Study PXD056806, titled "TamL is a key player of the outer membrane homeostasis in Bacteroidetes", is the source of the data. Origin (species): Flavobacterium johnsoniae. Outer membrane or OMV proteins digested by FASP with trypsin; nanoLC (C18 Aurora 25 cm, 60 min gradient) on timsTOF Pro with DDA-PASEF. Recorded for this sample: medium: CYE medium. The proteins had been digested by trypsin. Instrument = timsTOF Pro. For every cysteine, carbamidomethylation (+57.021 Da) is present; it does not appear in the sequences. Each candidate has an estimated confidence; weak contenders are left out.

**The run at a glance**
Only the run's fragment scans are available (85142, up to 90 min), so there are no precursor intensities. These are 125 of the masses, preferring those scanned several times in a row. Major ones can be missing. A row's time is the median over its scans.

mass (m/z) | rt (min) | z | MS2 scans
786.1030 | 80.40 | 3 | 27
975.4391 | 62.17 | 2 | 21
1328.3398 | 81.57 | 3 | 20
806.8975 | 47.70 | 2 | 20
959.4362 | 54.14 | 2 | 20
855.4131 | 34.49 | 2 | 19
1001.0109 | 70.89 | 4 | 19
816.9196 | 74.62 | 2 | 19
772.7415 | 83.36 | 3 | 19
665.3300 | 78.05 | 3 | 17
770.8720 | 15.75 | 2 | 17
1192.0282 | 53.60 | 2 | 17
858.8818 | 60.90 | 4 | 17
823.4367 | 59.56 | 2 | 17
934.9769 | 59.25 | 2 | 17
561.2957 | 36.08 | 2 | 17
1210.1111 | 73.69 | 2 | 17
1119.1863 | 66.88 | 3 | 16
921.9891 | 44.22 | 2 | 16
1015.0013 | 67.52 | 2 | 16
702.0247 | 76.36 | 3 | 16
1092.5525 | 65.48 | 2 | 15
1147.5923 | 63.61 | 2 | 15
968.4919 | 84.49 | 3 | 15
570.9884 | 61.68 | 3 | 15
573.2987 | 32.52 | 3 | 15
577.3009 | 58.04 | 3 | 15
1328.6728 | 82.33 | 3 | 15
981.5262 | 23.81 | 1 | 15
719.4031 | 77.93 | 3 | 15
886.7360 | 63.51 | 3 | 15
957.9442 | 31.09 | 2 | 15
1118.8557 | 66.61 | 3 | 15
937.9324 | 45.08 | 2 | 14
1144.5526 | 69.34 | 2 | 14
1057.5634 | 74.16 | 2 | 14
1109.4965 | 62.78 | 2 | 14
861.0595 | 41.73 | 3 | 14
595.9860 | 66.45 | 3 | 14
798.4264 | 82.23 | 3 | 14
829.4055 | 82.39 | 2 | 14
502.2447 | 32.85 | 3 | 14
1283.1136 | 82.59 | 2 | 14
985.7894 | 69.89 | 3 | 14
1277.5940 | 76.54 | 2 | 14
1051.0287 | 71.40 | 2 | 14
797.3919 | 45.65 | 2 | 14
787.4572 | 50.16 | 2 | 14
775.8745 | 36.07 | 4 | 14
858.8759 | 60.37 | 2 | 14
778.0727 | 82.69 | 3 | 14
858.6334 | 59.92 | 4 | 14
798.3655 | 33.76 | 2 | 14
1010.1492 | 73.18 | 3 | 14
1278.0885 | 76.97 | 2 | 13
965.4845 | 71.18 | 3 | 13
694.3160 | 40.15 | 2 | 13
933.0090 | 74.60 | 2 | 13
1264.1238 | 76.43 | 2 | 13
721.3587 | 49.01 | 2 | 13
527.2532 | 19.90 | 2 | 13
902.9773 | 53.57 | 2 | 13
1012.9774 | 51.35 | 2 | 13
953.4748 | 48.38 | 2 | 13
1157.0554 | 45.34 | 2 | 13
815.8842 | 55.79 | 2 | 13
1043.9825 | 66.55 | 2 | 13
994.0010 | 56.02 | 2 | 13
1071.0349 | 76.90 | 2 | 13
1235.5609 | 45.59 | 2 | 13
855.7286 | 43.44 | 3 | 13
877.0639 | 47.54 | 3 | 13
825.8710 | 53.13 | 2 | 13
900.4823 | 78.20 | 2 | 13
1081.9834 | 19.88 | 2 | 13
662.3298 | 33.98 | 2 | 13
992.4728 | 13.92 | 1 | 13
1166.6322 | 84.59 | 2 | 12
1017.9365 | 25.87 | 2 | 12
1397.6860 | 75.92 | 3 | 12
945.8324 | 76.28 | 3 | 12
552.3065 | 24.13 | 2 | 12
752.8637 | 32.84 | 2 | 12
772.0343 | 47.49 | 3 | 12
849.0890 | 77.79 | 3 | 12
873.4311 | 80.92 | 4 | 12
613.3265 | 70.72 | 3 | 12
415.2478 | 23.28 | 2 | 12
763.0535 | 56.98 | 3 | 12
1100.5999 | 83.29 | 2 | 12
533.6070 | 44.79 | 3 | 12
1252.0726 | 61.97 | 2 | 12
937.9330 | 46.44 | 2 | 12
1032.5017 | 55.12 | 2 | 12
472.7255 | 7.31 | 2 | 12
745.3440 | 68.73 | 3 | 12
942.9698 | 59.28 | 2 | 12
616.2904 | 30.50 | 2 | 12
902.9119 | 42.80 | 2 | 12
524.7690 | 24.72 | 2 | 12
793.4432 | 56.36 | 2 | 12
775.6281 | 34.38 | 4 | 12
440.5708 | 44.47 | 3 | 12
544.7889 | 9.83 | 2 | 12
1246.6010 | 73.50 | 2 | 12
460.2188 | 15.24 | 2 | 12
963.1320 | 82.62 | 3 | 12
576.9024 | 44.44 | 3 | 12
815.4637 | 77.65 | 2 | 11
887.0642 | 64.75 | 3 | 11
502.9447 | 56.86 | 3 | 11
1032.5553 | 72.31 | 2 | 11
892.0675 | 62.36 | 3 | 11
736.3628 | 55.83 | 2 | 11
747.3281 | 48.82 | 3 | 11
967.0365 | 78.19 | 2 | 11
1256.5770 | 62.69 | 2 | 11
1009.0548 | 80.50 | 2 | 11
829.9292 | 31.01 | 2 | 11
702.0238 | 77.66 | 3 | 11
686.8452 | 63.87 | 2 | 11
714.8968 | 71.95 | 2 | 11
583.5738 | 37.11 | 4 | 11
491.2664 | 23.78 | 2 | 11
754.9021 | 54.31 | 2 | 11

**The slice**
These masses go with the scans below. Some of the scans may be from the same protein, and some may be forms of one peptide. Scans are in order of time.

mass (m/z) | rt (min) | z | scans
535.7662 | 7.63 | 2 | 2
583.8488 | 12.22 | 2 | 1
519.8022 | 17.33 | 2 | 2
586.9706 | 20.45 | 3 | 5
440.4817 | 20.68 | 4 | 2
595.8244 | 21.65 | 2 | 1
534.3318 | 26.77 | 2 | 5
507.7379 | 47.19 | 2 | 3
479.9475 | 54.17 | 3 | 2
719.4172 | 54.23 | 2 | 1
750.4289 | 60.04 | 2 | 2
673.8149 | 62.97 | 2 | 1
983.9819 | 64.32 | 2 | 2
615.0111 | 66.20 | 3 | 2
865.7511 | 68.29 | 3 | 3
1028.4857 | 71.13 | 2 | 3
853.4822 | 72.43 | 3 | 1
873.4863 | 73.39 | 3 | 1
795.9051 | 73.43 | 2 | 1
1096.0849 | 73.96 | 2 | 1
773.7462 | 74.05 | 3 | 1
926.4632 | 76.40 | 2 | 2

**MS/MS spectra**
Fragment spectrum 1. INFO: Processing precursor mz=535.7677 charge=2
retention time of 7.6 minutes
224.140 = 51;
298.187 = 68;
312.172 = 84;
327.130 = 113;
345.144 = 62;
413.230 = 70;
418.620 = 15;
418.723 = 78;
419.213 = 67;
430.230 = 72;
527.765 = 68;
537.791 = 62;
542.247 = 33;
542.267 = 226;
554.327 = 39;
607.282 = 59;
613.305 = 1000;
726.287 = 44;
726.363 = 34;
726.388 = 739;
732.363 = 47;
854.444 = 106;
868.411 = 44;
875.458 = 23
Sequence: DTQIAETHR
Certainty: 0.99
Lower-ranked matches: none close
Source protein: Flotillin (SAMN05444388_10855, A0A1M5R9L7)
Fragment ions:
y(2): 312.17
b(3)-H2O: 327.13
b(3): 345.14
y(3): 413.23
y(7)-H2O^2+: 418.72
y(7)-NH3^2+: 419.21
y(4): 542.27
y(5): 613.31
y(6): 726.39
y(7): 854.44

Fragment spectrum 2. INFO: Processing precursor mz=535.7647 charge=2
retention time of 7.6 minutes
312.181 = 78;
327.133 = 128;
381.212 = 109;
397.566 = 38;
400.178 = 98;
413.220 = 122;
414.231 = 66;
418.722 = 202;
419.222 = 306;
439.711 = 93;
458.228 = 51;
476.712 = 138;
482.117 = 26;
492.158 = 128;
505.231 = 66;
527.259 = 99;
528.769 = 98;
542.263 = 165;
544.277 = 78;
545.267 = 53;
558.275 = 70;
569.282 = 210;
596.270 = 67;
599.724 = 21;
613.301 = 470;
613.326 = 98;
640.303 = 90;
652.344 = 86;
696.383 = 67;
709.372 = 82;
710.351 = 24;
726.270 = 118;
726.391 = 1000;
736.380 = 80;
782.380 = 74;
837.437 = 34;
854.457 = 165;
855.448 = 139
Same precursor as scan 1 and at about the same time. The peaks in common include that scan's y(2), y(3), y(4), y(5), y(6) and y(7).
Sequence: DTQIAETHR
Certainty: 0.99
Lower-ranked matches: none close
Source protein: Flotillin (SAMN05444388_10855, A0A1M5R9L7)
Fragment ions:
y(2): 312.18
b(3)-H2O: 327.13
y(3): 413.22
y(7)-H2O^2+: 418.72
y(7)-NH3^2+: 419.22
b(8)-H2O^2+: 439.71
b(4): 458.23
prec-NH3^2+: 527.26
y(4): 542.26
y(5)-NH3: 596.27
y(5): 613.30
b(6)-H2O: 640.30
y(6)-NH3: 709.37
y(6): 726.39
y(7)-NH3: 837.44
y(7): 854.46

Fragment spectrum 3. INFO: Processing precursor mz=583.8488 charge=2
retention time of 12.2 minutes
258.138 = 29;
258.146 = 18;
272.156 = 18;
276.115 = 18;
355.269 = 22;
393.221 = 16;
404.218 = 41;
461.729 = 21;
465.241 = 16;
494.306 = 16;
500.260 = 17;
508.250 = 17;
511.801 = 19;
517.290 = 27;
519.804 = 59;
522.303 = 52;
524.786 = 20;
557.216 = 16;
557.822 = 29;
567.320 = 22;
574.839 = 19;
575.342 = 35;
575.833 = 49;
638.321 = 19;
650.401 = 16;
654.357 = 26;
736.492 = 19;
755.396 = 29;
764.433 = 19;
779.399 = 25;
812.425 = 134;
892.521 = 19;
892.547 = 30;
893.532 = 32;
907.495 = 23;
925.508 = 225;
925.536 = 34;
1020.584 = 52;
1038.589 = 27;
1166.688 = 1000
Sequence: KILGTHIEQK
Certainty: 0.99
Lower-ranked matches: none close
Source protein: Alanine--tRNA ligase (alaS, A5FIP9)
Fragment ions:
y(2)-NH3: 258.15
b(3): 355.27
y(3): 404.22
int HIEQ: 508.25
y(4): 517.29
y(9)^2+: 519.80
prec-H2O^2+: 574.84
prec-NH3^2+: 575.34
b(6): 650.40
y(5): 654.36
y(6): 755.40
y(7): 812.43
b(8): 892.52
y(8)-H2O: 907.50
y(8): 925.51
b(9): 1020.58
y(9): 1038.59
prec: 1166.69

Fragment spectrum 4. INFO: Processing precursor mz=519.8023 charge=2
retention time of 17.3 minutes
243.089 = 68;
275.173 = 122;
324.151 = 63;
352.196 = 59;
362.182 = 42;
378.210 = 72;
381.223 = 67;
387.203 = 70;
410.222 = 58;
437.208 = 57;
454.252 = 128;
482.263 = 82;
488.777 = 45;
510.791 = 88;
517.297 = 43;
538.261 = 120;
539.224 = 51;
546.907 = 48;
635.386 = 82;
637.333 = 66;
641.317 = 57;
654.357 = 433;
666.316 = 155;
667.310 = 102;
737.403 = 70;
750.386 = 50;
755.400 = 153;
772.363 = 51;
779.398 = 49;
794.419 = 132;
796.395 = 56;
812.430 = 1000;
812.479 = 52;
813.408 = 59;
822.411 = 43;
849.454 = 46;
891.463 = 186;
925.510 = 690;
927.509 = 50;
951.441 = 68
Relative to scan 3, this peptide measures about 128.09 Da lighter. Shared peaks include scan 3's y(4), y(5), y(6), y(7) and y(8).
Sequence: ILGTHIEQK
Certainty: 0.99
Lower-ranked matches: none close
Source protein: Alanine--tRNA ligase (alaS, A5FIP9)
Fragment ions:
y(2): 275.17
int THI: 352.20
y(6)^2+: 378.21
y(8)-H2O^2+: 454.25
prec-H2O^2+: 510.79
y(4): 517.30
b(6): 635.39
y(5)-NH3: 637.33
y(5): 654.36
y(6)-H2O: 737.40
y(6): 755.40
y(7)-H2O: 794.42
y(7): 812.43
y(8): 925.51

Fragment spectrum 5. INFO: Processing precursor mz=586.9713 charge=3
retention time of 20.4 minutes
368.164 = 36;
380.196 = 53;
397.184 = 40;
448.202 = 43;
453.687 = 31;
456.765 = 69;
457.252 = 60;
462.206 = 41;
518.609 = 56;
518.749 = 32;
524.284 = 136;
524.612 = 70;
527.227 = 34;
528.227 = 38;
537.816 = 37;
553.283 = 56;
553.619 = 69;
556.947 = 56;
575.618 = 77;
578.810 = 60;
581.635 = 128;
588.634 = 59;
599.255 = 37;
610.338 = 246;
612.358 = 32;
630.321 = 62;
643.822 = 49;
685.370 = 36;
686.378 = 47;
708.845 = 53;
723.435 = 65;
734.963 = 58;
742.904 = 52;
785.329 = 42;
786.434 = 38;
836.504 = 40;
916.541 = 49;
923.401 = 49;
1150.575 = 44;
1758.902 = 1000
Sequence: TSSNHSATHLLHQGLR
Certainty: 0.90
Lower-ranked matches: none close
Source protein: Alanine--tRNA ligase (alaS, A5FIP9)
Fragment ions:
int HSAT: 397.18
b(9)-NH3^2+: 453.69
b(9)^2+: 462.21
b(10)^2+: 518.75
y(14)^3+: 524.28
b(5): 527.23
y(9)^2+: 537.82
y(5): 610.34
b(12)^2+: 643.82
y(12)^2+: 685.37
y(6): 723.44
y(7): 836.50
b(9): 923.40
prec: 1758.90

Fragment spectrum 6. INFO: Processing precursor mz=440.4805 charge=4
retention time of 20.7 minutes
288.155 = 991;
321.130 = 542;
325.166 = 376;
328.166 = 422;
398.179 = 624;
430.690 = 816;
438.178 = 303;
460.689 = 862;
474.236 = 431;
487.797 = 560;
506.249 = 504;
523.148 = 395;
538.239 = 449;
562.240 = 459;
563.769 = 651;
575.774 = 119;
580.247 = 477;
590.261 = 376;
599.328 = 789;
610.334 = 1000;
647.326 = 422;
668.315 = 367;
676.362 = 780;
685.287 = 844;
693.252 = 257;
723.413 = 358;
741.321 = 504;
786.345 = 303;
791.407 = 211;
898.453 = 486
Sequence: TSSNHSATHLLHQGLR
Certainty: 0.90
Lower-ranked matches: none close
Source protein: Alanine--tRNA ligase (alaS, A5FIP9)
Fragment ions:
y(5): 610.33
y(12)-H2O^2+: 676.36
b(7): 685.29
y(6): 723.41
b(8): 786.35

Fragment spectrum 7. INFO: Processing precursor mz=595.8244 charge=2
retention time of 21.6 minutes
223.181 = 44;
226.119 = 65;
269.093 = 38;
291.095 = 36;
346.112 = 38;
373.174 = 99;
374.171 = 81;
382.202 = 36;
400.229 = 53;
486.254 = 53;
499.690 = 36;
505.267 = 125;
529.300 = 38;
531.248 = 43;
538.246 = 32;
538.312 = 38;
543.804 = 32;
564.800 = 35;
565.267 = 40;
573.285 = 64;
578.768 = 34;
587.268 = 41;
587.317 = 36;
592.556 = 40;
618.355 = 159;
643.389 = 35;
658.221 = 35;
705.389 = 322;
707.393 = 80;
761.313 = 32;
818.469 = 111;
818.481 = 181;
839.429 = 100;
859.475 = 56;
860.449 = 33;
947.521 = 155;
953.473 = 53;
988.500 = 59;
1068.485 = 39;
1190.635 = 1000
Sequence: DKEISIATASR
Certainty: 0.99
Lower-ranked matches: none close
Source protein: Flotillin (SAMN05444388_10855, A0A1M5R9L7)
Fragment ions:
b(2)-H2O: 226.12
b(3): 373.17
b(4): 486.25
y(5): 505.27
y(10)-H2O^2+: 529.30
y(10)^2+: 538.31
b(5): 573.29
y(6): 618.36
y(7): 705.39
y(8): 818.47
y(9): 947.52
prec: 1190.64

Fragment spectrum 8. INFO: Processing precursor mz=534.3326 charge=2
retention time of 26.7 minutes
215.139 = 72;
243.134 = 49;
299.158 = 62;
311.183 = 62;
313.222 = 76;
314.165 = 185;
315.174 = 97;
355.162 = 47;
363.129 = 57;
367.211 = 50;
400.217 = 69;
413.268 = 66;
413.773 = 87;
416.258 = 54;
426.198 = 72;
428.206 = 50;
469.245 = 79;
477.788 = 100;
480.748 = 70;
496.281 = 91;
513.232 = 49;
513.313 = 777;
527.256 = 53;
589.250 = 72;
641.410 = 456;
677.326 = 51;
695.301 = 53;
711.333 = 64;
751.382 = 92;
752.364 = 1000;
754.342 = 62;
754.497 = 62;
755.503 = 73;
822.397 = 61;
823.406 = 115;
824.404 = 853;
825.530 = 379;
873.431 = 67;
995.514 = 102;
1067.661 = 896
Sequence: IEALKPIQR
Certainty: 0.99
Lower-ranked matches: none close
Source protein: Quinolinate synthase (nadA, A5FCK1)
Fragment ions:
a(2): 215.14
b(2): 243.13
int ALK: 313.22
y(7)^2+: 413.27
y(3): 416.26
y(8)^2+: 477.79
y(4)-NH3: 496.28
y(4): 513.31
y(5): 641.41
y(6): 754.50
y(7): 825.53
prec: 1067.66

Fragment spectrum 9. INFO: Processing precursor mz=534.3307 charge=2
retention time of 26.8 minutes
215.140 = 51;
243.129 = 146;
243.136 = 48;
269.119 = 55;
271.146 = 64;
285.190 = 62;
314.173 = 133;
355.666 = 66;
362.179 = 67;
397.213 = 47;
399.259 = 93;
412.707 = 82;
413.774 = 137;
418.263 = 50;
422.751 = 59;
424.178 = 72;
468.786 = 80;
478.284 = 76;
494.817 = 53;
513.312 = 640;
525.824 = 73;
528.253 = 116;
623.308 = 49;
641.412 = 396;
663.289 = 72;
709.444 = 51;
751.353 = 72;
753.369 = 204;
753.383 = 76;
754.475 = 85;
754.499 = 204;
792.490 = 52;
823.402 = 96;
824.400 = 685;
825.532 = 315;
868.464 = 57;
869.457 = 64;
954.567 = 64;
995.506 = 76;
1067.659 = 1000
Same precursor as scan 8 and at about the same time. Shared peaks include that scan's b(2), y(4), y(5), y(6) and y(7).
Sequence: IEALKPIQR
Certainty: 0.99
Lower-ranked matches: none close
Source protein: Quinolinate synthase (nadA, A5FCK1)
Fragment ions:
a(2): 215.14
b(2): 243.14
b(3): 314.17
y(8)-H2O^2+: 468.79
y(4): 513.31
prec-NH3^2+: 525.82
y(5): 641.41
y(6): 754.50
y(7): 825.53
y(8): 954.57
prec: 1067.66

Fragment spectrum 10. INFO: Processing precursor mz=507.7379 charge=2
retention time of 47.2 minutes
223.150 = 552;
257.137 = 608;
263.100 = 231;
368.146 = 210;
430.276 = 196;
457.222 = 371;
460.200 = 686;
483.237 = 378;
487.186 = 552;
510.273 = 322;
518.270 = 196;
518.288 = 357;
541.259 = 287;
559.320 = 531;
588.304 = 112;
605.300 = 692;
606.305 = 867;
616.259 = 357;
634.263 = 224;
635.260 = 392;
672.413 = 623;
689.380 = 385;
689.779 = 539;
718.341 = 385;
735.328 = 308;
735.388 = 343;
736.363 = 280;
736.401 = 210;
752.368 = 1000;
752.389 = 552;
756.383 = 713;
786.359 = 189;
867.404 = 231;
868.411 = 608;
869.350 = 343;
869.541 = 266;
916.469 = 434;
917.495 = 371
Sequence: FDFSHFSK
Certainty: 0.99
Lower-ranked matches: none close
Source protein: Alanine--tRNA ligase (alaS, A5FIP9)
Fragment ions:
b(2): 263.10
y(4): 518.27
y(5): 605.30
b(5): 634.26
y(6): 752.37
y(7): 867.40

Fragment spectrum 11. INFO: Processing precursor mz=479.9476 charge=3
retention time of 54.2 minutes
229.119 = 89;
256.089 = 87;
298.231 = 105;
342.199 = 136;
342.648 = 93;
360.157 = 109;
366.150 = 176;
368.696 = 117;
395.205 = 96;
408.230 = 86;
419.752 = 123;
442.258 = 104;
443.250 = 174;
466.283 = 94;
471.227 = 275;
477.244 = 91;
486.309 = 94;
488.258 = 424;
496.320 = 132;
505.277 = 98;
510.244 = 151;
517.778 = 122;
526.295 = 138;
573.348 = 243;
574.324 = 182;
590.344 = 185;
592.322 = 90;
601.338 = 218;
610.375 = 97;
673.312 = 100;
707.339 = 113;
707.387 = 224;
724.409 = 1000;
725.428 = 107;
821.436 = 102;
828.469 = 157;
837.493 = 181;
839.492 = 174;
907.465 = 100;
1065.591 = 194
Sequence: KMIDILNNHIVK
Certainty: 0.99
Lower-ranked matches: none close
Source protein: AAA ATPase (Fjoh_4877, A5FA88)
Fragment ions:
int ID: 229.12
int IDI: 342.20
int MID: 360.16
int NNH: 366.15
b(4)-NH3: 471.23
b(4): 488.26
y(4): 496.32
b(5): 601.34
y(5): 610.38
y(6)-NH3: 707.39
y(6): 724.41
b(7): 828.47
y(7): 837.49
y(9): 1065.59

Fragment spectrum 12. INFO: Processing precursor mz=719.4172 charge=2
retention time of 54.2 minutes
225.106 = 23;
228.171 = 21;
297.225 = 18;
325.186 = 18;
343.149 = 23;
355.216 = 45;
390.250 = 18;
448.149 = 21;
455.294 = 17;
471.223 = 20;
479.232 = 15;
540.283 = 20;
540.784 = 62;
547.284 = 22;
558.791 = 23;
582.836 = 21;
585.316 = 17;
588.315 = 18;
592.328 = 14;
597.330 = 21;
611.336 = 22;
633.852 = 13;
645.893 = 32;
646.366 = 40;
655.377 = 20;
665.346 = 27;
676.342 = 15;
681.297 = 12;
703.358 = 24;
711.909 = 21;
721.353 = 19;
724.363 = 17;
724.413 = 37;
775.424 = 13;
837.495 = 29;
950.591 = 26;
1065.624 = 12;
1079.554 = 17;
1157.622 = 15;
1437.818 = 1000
Sequence: KMIDILNNHIVK
Certainty: 0.99
Lower-ranked matches: none close
Source protein: AAA ATPase (Fjoh_4877, A5FA88)
Fragment ions:
y(2)-H2O: 228.17
b(3)-H2O: 355.22
b(4)-NH3: 471.22
b(9)^2+: 540.28
b(10)-NH3^2+: 588.32
b(11)^2+: 646.37
y(11)^2+: 655.38
y(6): 724.41
y(7): 837.50
y(8): 950.59
y(9): 1065.62
b(9): 1079.55

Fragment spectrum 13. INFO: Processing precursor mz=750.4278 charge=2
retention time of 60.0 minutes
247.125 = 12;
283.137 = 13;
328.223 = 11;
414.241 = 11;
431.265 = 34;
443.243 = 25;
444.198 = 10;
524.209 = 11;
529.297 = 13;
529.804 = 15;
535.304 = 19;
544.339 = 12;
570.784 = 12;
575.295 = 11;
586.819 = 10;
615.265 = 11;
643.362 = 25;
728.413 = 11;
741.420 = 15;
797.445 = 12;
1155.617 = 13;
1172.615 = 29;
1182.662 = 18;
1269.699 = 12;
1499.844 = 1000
Sequence: TLIDEDRIILGNK
Certainty: 0.99
Lower-ranked matches: none close
Source protein: Alanine--tRNA ligase (alaS, A5FIP9)
Fragment ions:
b(3): 328.22
y(4)-NH3: 414.24
y(4): 431.27
b(4): 443.24
y(9)^2+: 529.30
y(9)^2+ 13C: 529.80
b(9)^2+: 535.30
y(5): 544.34
y(10)^2+: 586.82
y(11)^2+: 643.36
prec-H2O^2+: 741.42
y(10)-NH3: 1155.62
y(10): 1172.62
b(10): 1182.66
prec: 1499.84

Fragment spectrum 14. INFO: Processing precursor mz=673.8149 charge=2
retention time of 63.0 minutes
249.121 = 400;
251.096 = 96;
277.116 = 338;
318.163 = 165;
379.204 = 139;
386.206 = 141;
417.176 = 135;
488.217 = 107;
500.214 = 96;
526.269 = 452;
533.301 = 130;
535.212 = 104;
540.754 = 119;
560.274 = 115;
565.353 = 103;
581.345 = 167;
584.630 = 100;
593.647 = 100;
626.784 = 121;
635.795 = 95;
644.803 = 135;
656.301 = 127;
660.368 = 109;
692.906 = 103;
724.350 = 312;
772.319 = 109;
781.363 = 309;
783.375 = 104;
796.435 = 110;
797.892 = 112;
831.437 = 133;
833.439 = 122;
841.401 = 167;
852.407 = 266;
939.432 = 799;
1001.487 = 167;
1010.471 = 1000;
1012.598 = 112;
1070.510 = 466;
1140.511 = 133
Sequence: unidentified

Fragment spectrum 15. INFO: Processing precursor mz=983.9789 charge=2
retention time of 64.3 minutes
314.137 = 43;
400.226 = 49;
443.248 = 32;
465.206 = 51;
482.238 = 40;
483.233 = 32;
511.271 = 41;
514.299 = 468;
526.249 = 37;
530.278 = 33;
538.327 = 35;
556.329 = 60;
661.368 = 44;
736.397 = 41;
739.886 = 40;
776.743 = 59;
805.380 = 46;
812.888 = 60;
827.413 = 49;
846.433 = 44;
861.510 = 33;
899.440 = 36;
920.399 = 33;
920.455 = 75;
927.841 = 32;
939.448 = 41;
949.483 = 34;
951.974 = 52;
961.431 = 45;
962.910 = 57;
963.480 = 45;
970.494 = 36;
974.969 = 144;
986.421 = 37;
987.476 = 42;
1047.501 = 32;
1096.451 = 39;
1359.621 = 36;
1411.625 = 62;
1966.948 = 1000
Sequence: LVETLSEQM(ox)GDSFPEIR
Certainty: 0.90
Lower-ranked matches: none close
Source protein: Alanine--tRNA ligase (alaS, A5FIP9)
Fragment ions:
y(3)-NH3: 400.23
b(4): 443.25
y(4): 514.30
b(5)-H2O: 538.33
b(5): 556.33
y(5): 661.37
y(8): 920.46
prec-CH4SO^2+: 951.97
prec-H2O^2+: 974.97
b(9): 1047.50
y(12): 1411.63
prec: 1966.95

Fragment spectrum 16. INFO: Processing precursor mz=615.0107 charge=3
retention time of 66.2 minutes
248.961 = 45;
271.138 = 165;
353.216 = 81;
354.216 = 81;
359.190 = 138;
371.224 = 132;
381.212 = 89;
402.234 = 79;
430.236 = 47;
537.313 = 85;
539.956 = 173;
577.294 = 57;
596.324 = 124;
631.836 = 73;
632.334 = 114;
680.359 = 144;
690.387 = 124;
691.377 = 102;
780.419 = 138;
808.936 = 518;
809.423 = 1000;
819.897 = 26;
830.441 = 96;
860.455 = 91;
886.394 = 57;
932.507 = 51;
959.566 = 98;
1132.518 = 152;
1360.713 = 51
Sequence: IIGSIPSDKEIIFAPDK
Certainty: 0.99
Lower-ranked matches: none close
Source protein: Quinolinate synthase (nadA, A5FCK1)
Fragment ions:
b(4)-H2O: 353.22
y(3): 359.19
b(4): 371.22
y(7)^2+: 402.23
y(4): 430.24
y(5): 577.29
y(11)^2+: 631.84
y(12)^2+: 680.36
y(6): 690.39
y(14)^2+: 780.42
y(15)^2+: 808.94
y(8): 932.51

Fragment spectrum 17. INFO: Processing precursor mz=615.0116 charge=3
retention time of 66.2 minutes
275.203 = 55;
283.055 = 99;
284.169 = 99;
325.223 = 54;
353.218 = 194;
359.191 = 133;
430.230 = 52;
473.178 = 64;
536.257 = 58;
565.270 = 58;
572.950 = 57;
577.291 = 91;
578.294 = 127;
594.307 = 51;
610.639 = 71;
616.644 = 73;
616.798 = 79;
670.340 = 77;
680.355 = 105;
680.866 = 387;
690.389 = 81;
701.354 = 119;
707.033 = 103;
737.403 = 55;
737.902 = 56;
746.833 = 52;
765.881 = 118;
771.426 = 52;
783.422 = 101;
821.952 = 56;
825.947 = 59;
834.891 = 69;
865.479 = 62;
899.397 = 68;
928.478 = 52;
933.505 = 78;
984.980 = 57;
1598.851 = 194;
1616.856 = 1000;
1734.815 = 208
The same precursor as scan 16 and at about the same time. Shared peaks include that scan's y(3), y(4), y(5), y(6) and y(12)^2+.
Sequence: IIGSIPSDKEIIFAPDK
Certainty: 0.99
Lower-ranked matches: none close
Source protein: Quinolinate synthase (nadA, A5FCK1)
Fragment ions:
b(4)-H2O: 353.22
y(3): 359.19
y(4): 430.23
y(5): 577.29
int PSDKEI: 670.34
y(12)^2+: 680.36
y(6): 690.39
y(14)-H2O^2+: 771.43
b(8): 783.42
y(16)^2+: 865.48
y(15)-H2O: 1598.85
y(15): 1616.86

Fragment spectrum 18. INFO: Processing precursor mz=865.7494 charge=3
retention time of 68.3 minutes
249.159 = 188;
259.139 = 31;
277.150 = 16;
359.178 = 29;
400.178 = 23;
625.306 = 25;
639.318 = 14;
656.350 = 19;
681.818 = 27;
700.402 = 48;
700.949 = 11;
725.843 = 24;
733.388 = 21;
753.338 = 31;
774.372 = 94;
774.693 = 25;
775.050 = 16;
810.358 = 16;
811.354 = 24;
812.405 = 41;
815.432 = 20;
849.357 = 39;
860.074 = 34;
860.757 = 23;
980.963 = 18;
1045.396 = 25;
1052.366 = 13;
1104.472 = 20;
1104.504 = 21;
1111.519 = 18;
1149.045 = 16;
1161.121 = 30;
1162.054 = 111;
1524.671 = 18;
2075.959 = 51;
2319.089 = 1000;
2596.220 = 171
Sequence: YIPFNGLNSDIKEECDPDVITR
Certainty: 0.90
Lower-ranked matches: none close
Source protein: AAA ATPase (Fjoh_4877, A5FA88)
Fragment ions:
a(2): 249.16
b(2)-H2O: 259.14
b(2): 277.15
y(6): 700.40
y(7): 815.43
prec-NH3^3+: 860.07
y(17)^2+: 980.96
y(9): 1104.50
y(19)^2+: 1111.52
y(20): 2319.09

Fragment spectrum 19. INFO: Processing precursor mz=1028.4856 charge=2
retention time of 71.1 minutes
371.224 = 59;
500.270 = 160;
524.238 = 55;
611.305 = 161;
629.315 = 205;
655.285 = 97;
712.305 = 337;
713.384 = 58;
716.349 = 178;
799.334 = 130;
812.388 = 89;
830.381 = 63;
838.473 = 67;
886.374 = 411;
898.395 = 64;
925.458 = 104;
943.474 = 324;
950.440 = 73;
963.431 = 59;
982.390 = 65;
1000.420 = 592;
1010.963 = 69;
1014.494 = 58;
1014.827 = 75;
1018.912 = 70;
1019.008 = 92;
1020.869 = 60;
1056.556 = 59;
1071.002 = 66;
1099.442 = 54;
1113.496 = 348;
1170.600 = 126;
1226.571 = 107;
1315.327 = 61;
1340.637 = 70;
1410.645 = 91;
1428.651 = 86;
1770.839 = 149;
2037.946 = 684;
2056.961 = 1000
Sequence: GVELTESNLINSSGDMSFR
Certainty: 0.99
Lower-ranked matches: none close
Source protein: AAA ATPase (Fjoh_4877, A5FA88)
Fragment ions:
b(5): 500.27
b(6)-H2O: 611.31
b(6): 629.32
y(5): 655.29
y(6): 712.31
b(7): 716.35
y(7): 799.33
b(8)-H2O: 812.39
b(8): 830.38
y(8): 886.37
b(9)-H2O: 925.46
b(9): 943.47
y(17)^2+: 950.44
y(9)-H2O: 982.39
y(9): 1000.42
b(10): 1056.56
y(10): 1113.50
b(11): 1170.60
y(11): 1226.57
y(12): 1340.64
y(13)-NH3: 1410.65
y(16): 1770.84

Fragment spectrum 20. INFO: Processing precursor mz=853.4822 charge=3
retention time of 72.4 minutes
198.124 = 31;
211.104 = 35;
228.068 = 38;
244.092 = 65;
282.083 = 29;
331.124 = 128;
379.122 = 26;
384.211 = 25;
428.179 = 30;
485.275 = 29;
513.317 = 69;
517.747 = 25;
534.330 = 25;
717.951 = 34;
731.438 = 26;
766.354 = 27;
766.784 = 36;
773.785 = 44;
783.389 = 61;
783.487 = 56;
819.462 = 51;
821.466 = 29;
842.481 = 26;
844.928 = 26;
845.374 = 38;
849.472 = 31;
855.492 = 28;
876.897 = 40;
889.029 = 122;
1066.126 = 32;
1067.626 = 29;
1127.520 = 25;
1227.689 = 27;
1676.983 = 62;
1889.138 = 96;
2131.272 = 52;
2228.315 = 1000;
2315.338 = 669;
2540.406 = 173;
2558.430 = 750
Sequence: NESPEILVNEPLRIEALKPIQR
Certainty: 0.90
Lower-ranked matches: none close
Source protein: Quinolinate synthase (nadA, A5FCK1)
Fragment ions:
b(2): 244.09
b(3): 331.12
b(4): 428.18
y(4): 513.32
y(9)^2+: 534.33
b(7)-NH3: 766.35
b(7): 783.39
y(18)^2+: 1066.13
y(14): 1676.98
y(16): 1889.14
y(18): 2131.27
y(19): 2228.32
y(20): 2315.34
prec: 2558.43

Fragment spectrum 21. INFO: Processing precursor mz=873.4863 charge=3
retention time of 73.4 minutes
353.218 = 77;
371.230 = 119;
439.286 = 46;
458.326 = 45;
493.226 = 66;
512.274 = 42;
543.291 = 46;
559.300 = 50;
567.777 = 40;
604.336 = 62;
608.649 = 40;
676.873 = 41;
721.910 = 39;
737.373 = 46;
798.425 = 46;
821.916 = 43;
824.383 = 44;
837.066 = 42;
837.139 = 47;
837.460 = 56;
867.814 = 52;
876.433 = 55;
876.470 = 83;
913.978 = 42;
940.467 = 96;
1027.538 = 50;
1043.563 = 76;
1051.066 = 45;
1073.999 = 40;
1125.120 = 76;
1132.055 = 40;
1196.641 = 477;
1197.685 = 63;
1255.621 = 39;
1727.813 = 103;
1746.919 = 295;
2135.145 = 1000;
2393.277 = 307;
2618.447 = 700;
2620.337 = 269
Sequence: IIGSIPSDKEIIFAPDKNLGSYLK
Certainty: 0.60
Lower-ranked matches: none close
Source protein: Quinolinate synthase (nadA, A5FCK1), if the peptide is right
Fragment ions:
b(4)-H2O: 353.22
b(4): 371.23
b(10)-NH3^2+: 512.27
y(10)-NH3^2+: 559.30
y(12)^2+: 676.87
prec-NH3^3+: 867.81
y(22)^2+: 1196.64
y(19): 2135.15
prec: 2618.45

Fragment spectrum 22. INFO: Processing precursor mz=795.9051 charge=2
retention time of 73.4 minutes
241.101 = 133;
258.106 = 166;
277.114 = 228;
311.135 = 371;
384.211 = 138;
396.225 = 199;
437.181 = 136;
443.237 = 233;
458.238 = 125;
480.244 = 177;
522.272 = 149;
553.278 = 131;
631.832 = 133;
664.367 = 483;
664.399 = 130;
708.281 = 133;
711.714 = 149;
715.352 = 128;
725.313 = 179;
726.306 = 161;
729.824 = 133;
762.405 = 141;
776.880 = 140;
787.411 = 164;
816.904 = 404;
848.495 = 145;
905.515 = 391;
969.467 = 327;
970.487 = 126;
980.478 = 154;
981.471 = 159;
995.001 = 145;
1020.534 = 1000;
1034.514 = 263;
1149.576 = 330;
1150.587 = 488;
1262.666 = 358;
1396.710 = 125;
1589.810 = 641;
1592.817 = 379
Sequence: EQALEDGAIALFGEK
Certainty: 0.99
Lower-ranked matches: none close
Source protein: Alanine--tRNA ligase (alaS, A5FIP9)
Fragment ions:
b(2): 258.11
b(3)-H2O: 311.14
y(4): 480.24
y(12)^2+: 631.83
y(6): 664.37
b(7)-H2O: 725.31
y(8): 848.50
y(9): 905.52
b(10)-H2O: 980.48
y(10): 1020.53
y(11): 1149.58
y(12): 1262.67

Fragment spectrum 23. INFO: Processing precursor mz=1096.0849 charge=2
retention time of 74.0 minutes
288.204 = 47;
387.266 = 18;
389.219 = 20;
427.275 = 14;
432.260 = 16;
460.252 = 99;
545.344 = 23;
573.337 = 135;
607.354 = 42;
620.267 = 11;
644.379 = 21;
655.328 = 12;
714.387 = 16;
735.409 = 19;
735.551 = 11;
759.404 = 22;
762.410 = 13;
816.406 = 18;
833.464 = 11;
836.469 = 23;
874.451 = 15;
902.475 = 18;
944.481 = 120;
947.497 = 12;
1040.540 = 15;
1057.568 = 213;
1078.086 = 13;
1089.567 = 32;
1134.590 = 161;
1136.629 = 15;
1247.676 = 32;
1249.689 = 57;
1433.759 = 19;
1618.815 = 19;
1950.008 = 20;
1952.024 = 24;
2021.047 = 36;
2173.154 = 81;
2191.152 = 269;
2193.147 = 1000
Sequence: AVAFAIADGQLPSNTGAGYVIR
Certainty: 0.99
Lower-ranked matches: none close
Source protein: Alanine--tRNA ligase (alaS, A5FIP9)
Fragment ions:
y(2): 288.20
y(3): 387.27
b(4): 389.22
a(5): 432.26
b(5): 460.25
a(6): 545.34
b(6): 573.34
y(5): 607.35
b(7): 644.38
y(7): 735.41
b(8): 759.40
y(8): 836.47
b(10): 944.48
b(11)-NH3: 1040.54
b(11): 1057.57
y(11): 1134.59
y(12): 1247.68
y(16): 1618.82
y(19): 1950.01
y(20): 2021.05
prec: 2191.15

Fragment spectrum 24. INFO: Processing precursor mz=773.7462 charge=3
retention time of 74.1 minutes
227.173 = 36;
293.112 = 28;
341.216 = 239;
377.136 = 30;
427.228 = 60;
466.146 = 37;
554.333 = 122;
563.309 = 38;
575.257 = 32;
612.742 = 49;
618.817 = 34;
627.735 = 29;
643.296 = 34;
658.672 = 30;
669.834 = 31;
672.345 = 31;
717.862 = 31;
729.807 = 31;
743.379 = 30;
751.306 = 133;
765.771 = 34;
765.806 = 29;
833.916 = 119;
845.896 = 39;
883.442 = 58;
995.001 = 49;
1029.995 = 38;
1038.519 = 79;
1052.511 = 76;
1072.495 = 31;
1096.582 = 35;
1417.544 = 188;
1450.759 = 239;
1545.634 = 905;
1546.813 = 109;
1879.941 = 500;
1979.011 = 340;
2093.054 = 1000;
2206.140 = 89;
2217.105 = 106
Sequence: LINVNVTDIRDESGYIEALGK
Certainty: 0.90
Lower-ranked matches: none close
Source protein: Flotillin (SAMN05444388_10855, A0A1M5R9L7)
Fragment ions:
b(2): 227.17
b(3): 341.22
int NVNV: 427.23
b(5): 554.33
y(15)^2+: 833.92
y(16)^2+: 883.44
y(19)-NH3^2+: 1038.52
y(13): 1450.76
y(17): 1879.94
y(18): 1979.01
y(19): 2093.05
y(20): 2206.14

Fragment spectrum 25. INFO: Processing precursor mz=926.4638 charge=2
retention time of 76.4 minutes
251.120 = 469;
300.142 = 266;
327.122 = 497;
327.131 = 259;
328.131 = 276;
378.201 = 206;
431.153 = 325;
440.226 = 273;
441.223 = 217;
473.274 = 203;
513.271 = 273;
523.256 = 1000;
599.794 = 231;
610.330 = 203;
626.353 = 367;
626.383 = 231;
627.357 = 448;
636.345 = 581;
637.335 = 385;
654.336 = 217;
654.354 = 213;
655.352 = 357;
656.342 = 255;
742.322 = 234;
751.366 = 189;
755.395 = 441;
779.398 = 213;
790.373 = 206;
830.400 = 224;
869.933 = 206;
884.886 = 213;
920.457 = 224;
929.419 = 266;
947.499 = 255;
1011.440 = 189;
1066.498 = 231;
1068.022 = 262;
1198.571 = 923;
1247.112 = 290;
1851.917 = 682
Sequence: YYLTIPIDVYHEQTP
Certainty: 0.90
Lower-ranked matches: none close
Source protein: Hypothetical lipoprotein (Fjoh_0008, A5FP15)
Fragment ions:
b(2): 327.13
b(3): 440.23
b(4)-H2O: 523.26
y(10)^2+: 599.79
b(5)-H2O: 636.35
b(5): 654.35
y(11)^2+: 656.34
y(10): 1198.57
prec: 1851.92

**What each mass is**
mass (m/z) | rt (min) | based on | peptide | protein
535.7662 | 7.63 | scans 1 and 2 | DTQIAETHR | Flotillin (A0A1M5R9L7)
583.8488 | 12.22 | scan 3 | KILGTHIEQK | alaS
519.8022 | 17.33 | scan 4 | ILGTHIEQK | alaS
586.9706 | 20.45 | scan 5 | TSSNHSATHLLHQGLR | alaS
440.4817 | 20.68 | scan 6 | TSSNHSATHLLHQGLR | alaS
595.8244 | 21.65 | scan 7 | DKEISIATASR | Flotillin (A0A1M5R9L7)
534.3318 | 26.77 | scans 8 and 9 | IEALKPIQR | nadA
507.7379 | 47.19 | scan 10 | FDFSHFSK | alaS
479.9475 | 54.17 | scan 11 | KMIDILNNHIVK | AAA ATPase (A5FA88)
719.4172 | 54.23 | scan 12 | KMIDILNNHIVK | AAA ATPase (A5FA88)
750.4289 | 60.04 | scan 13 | TLIDEDRIILGNK | alaS
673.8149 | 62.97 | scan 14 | not assigned | -
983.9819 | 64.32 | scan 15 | LVETLSEQM(ox)GDSFPEIR | alaS
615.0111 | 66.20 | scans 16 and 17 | IIGSIPSDKEIIFAPDK | nadA
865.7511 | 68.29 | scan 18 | YIPFNGLNSDIKEECDPDVITR | AAA ATPase (A5FA88)
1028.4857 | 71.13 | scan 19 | GVELTESNLINSSGDMSFR | AAA ATPase (A5FA88)
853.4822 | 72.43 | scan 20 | NESPEILVNEPLRIEALKPIQR | nadA
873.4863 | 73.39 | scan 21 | IIGSIPSDKEIIFAPDKNLGSYLK (uncertain) | nadA, if the peptide is right
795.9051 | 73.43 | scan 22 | EQALEDGAIALFGEK | alaS
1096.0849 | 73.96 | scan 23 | AVAFAIADGQLPSNTGAGYVIR | alaS
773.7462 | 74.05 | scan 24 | LINVNVTDIRDESGYIEALGK | Flotillin (A0A1M5R9L7)
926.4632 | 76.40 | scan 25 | YYLTIPIDVYHEQTP | Hypothetical lipoprotein (A5FP15)

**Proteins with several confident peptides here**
- Scans 1, 2, 7 and 24: 3 peptides of Flotillin (SAMN05444388_10855, A0A1M5R9L7). These scans cover residues 169-189, 222-230 and 242-252 of its 504 residues.
- Scans 3, 4, 5, 6, 10, 13, 15, 22 and 23: 8 peptides of Alanine--tRNA ligase (alaS, A5FIP9). These scans cover residues 149-161, 301-322, 346-362, 567-592, 603-610 and 642-656 of its 879 residues.
- Scans 8, 9, 16, 17 and 20: 3 peptides of Quinolinate synthase (nadA, A5FCK1). These scans cover residues 135-151 and 284-305 of its 310 residues. Scan 21 may belong here too.
- Scans 11, 12, 18 and 19: 3 peptides of AAA ATPase (Fjoh_4877, A5FA88). These scans cover residues 61-82, 102-120 and 296-307 of its 591 residues.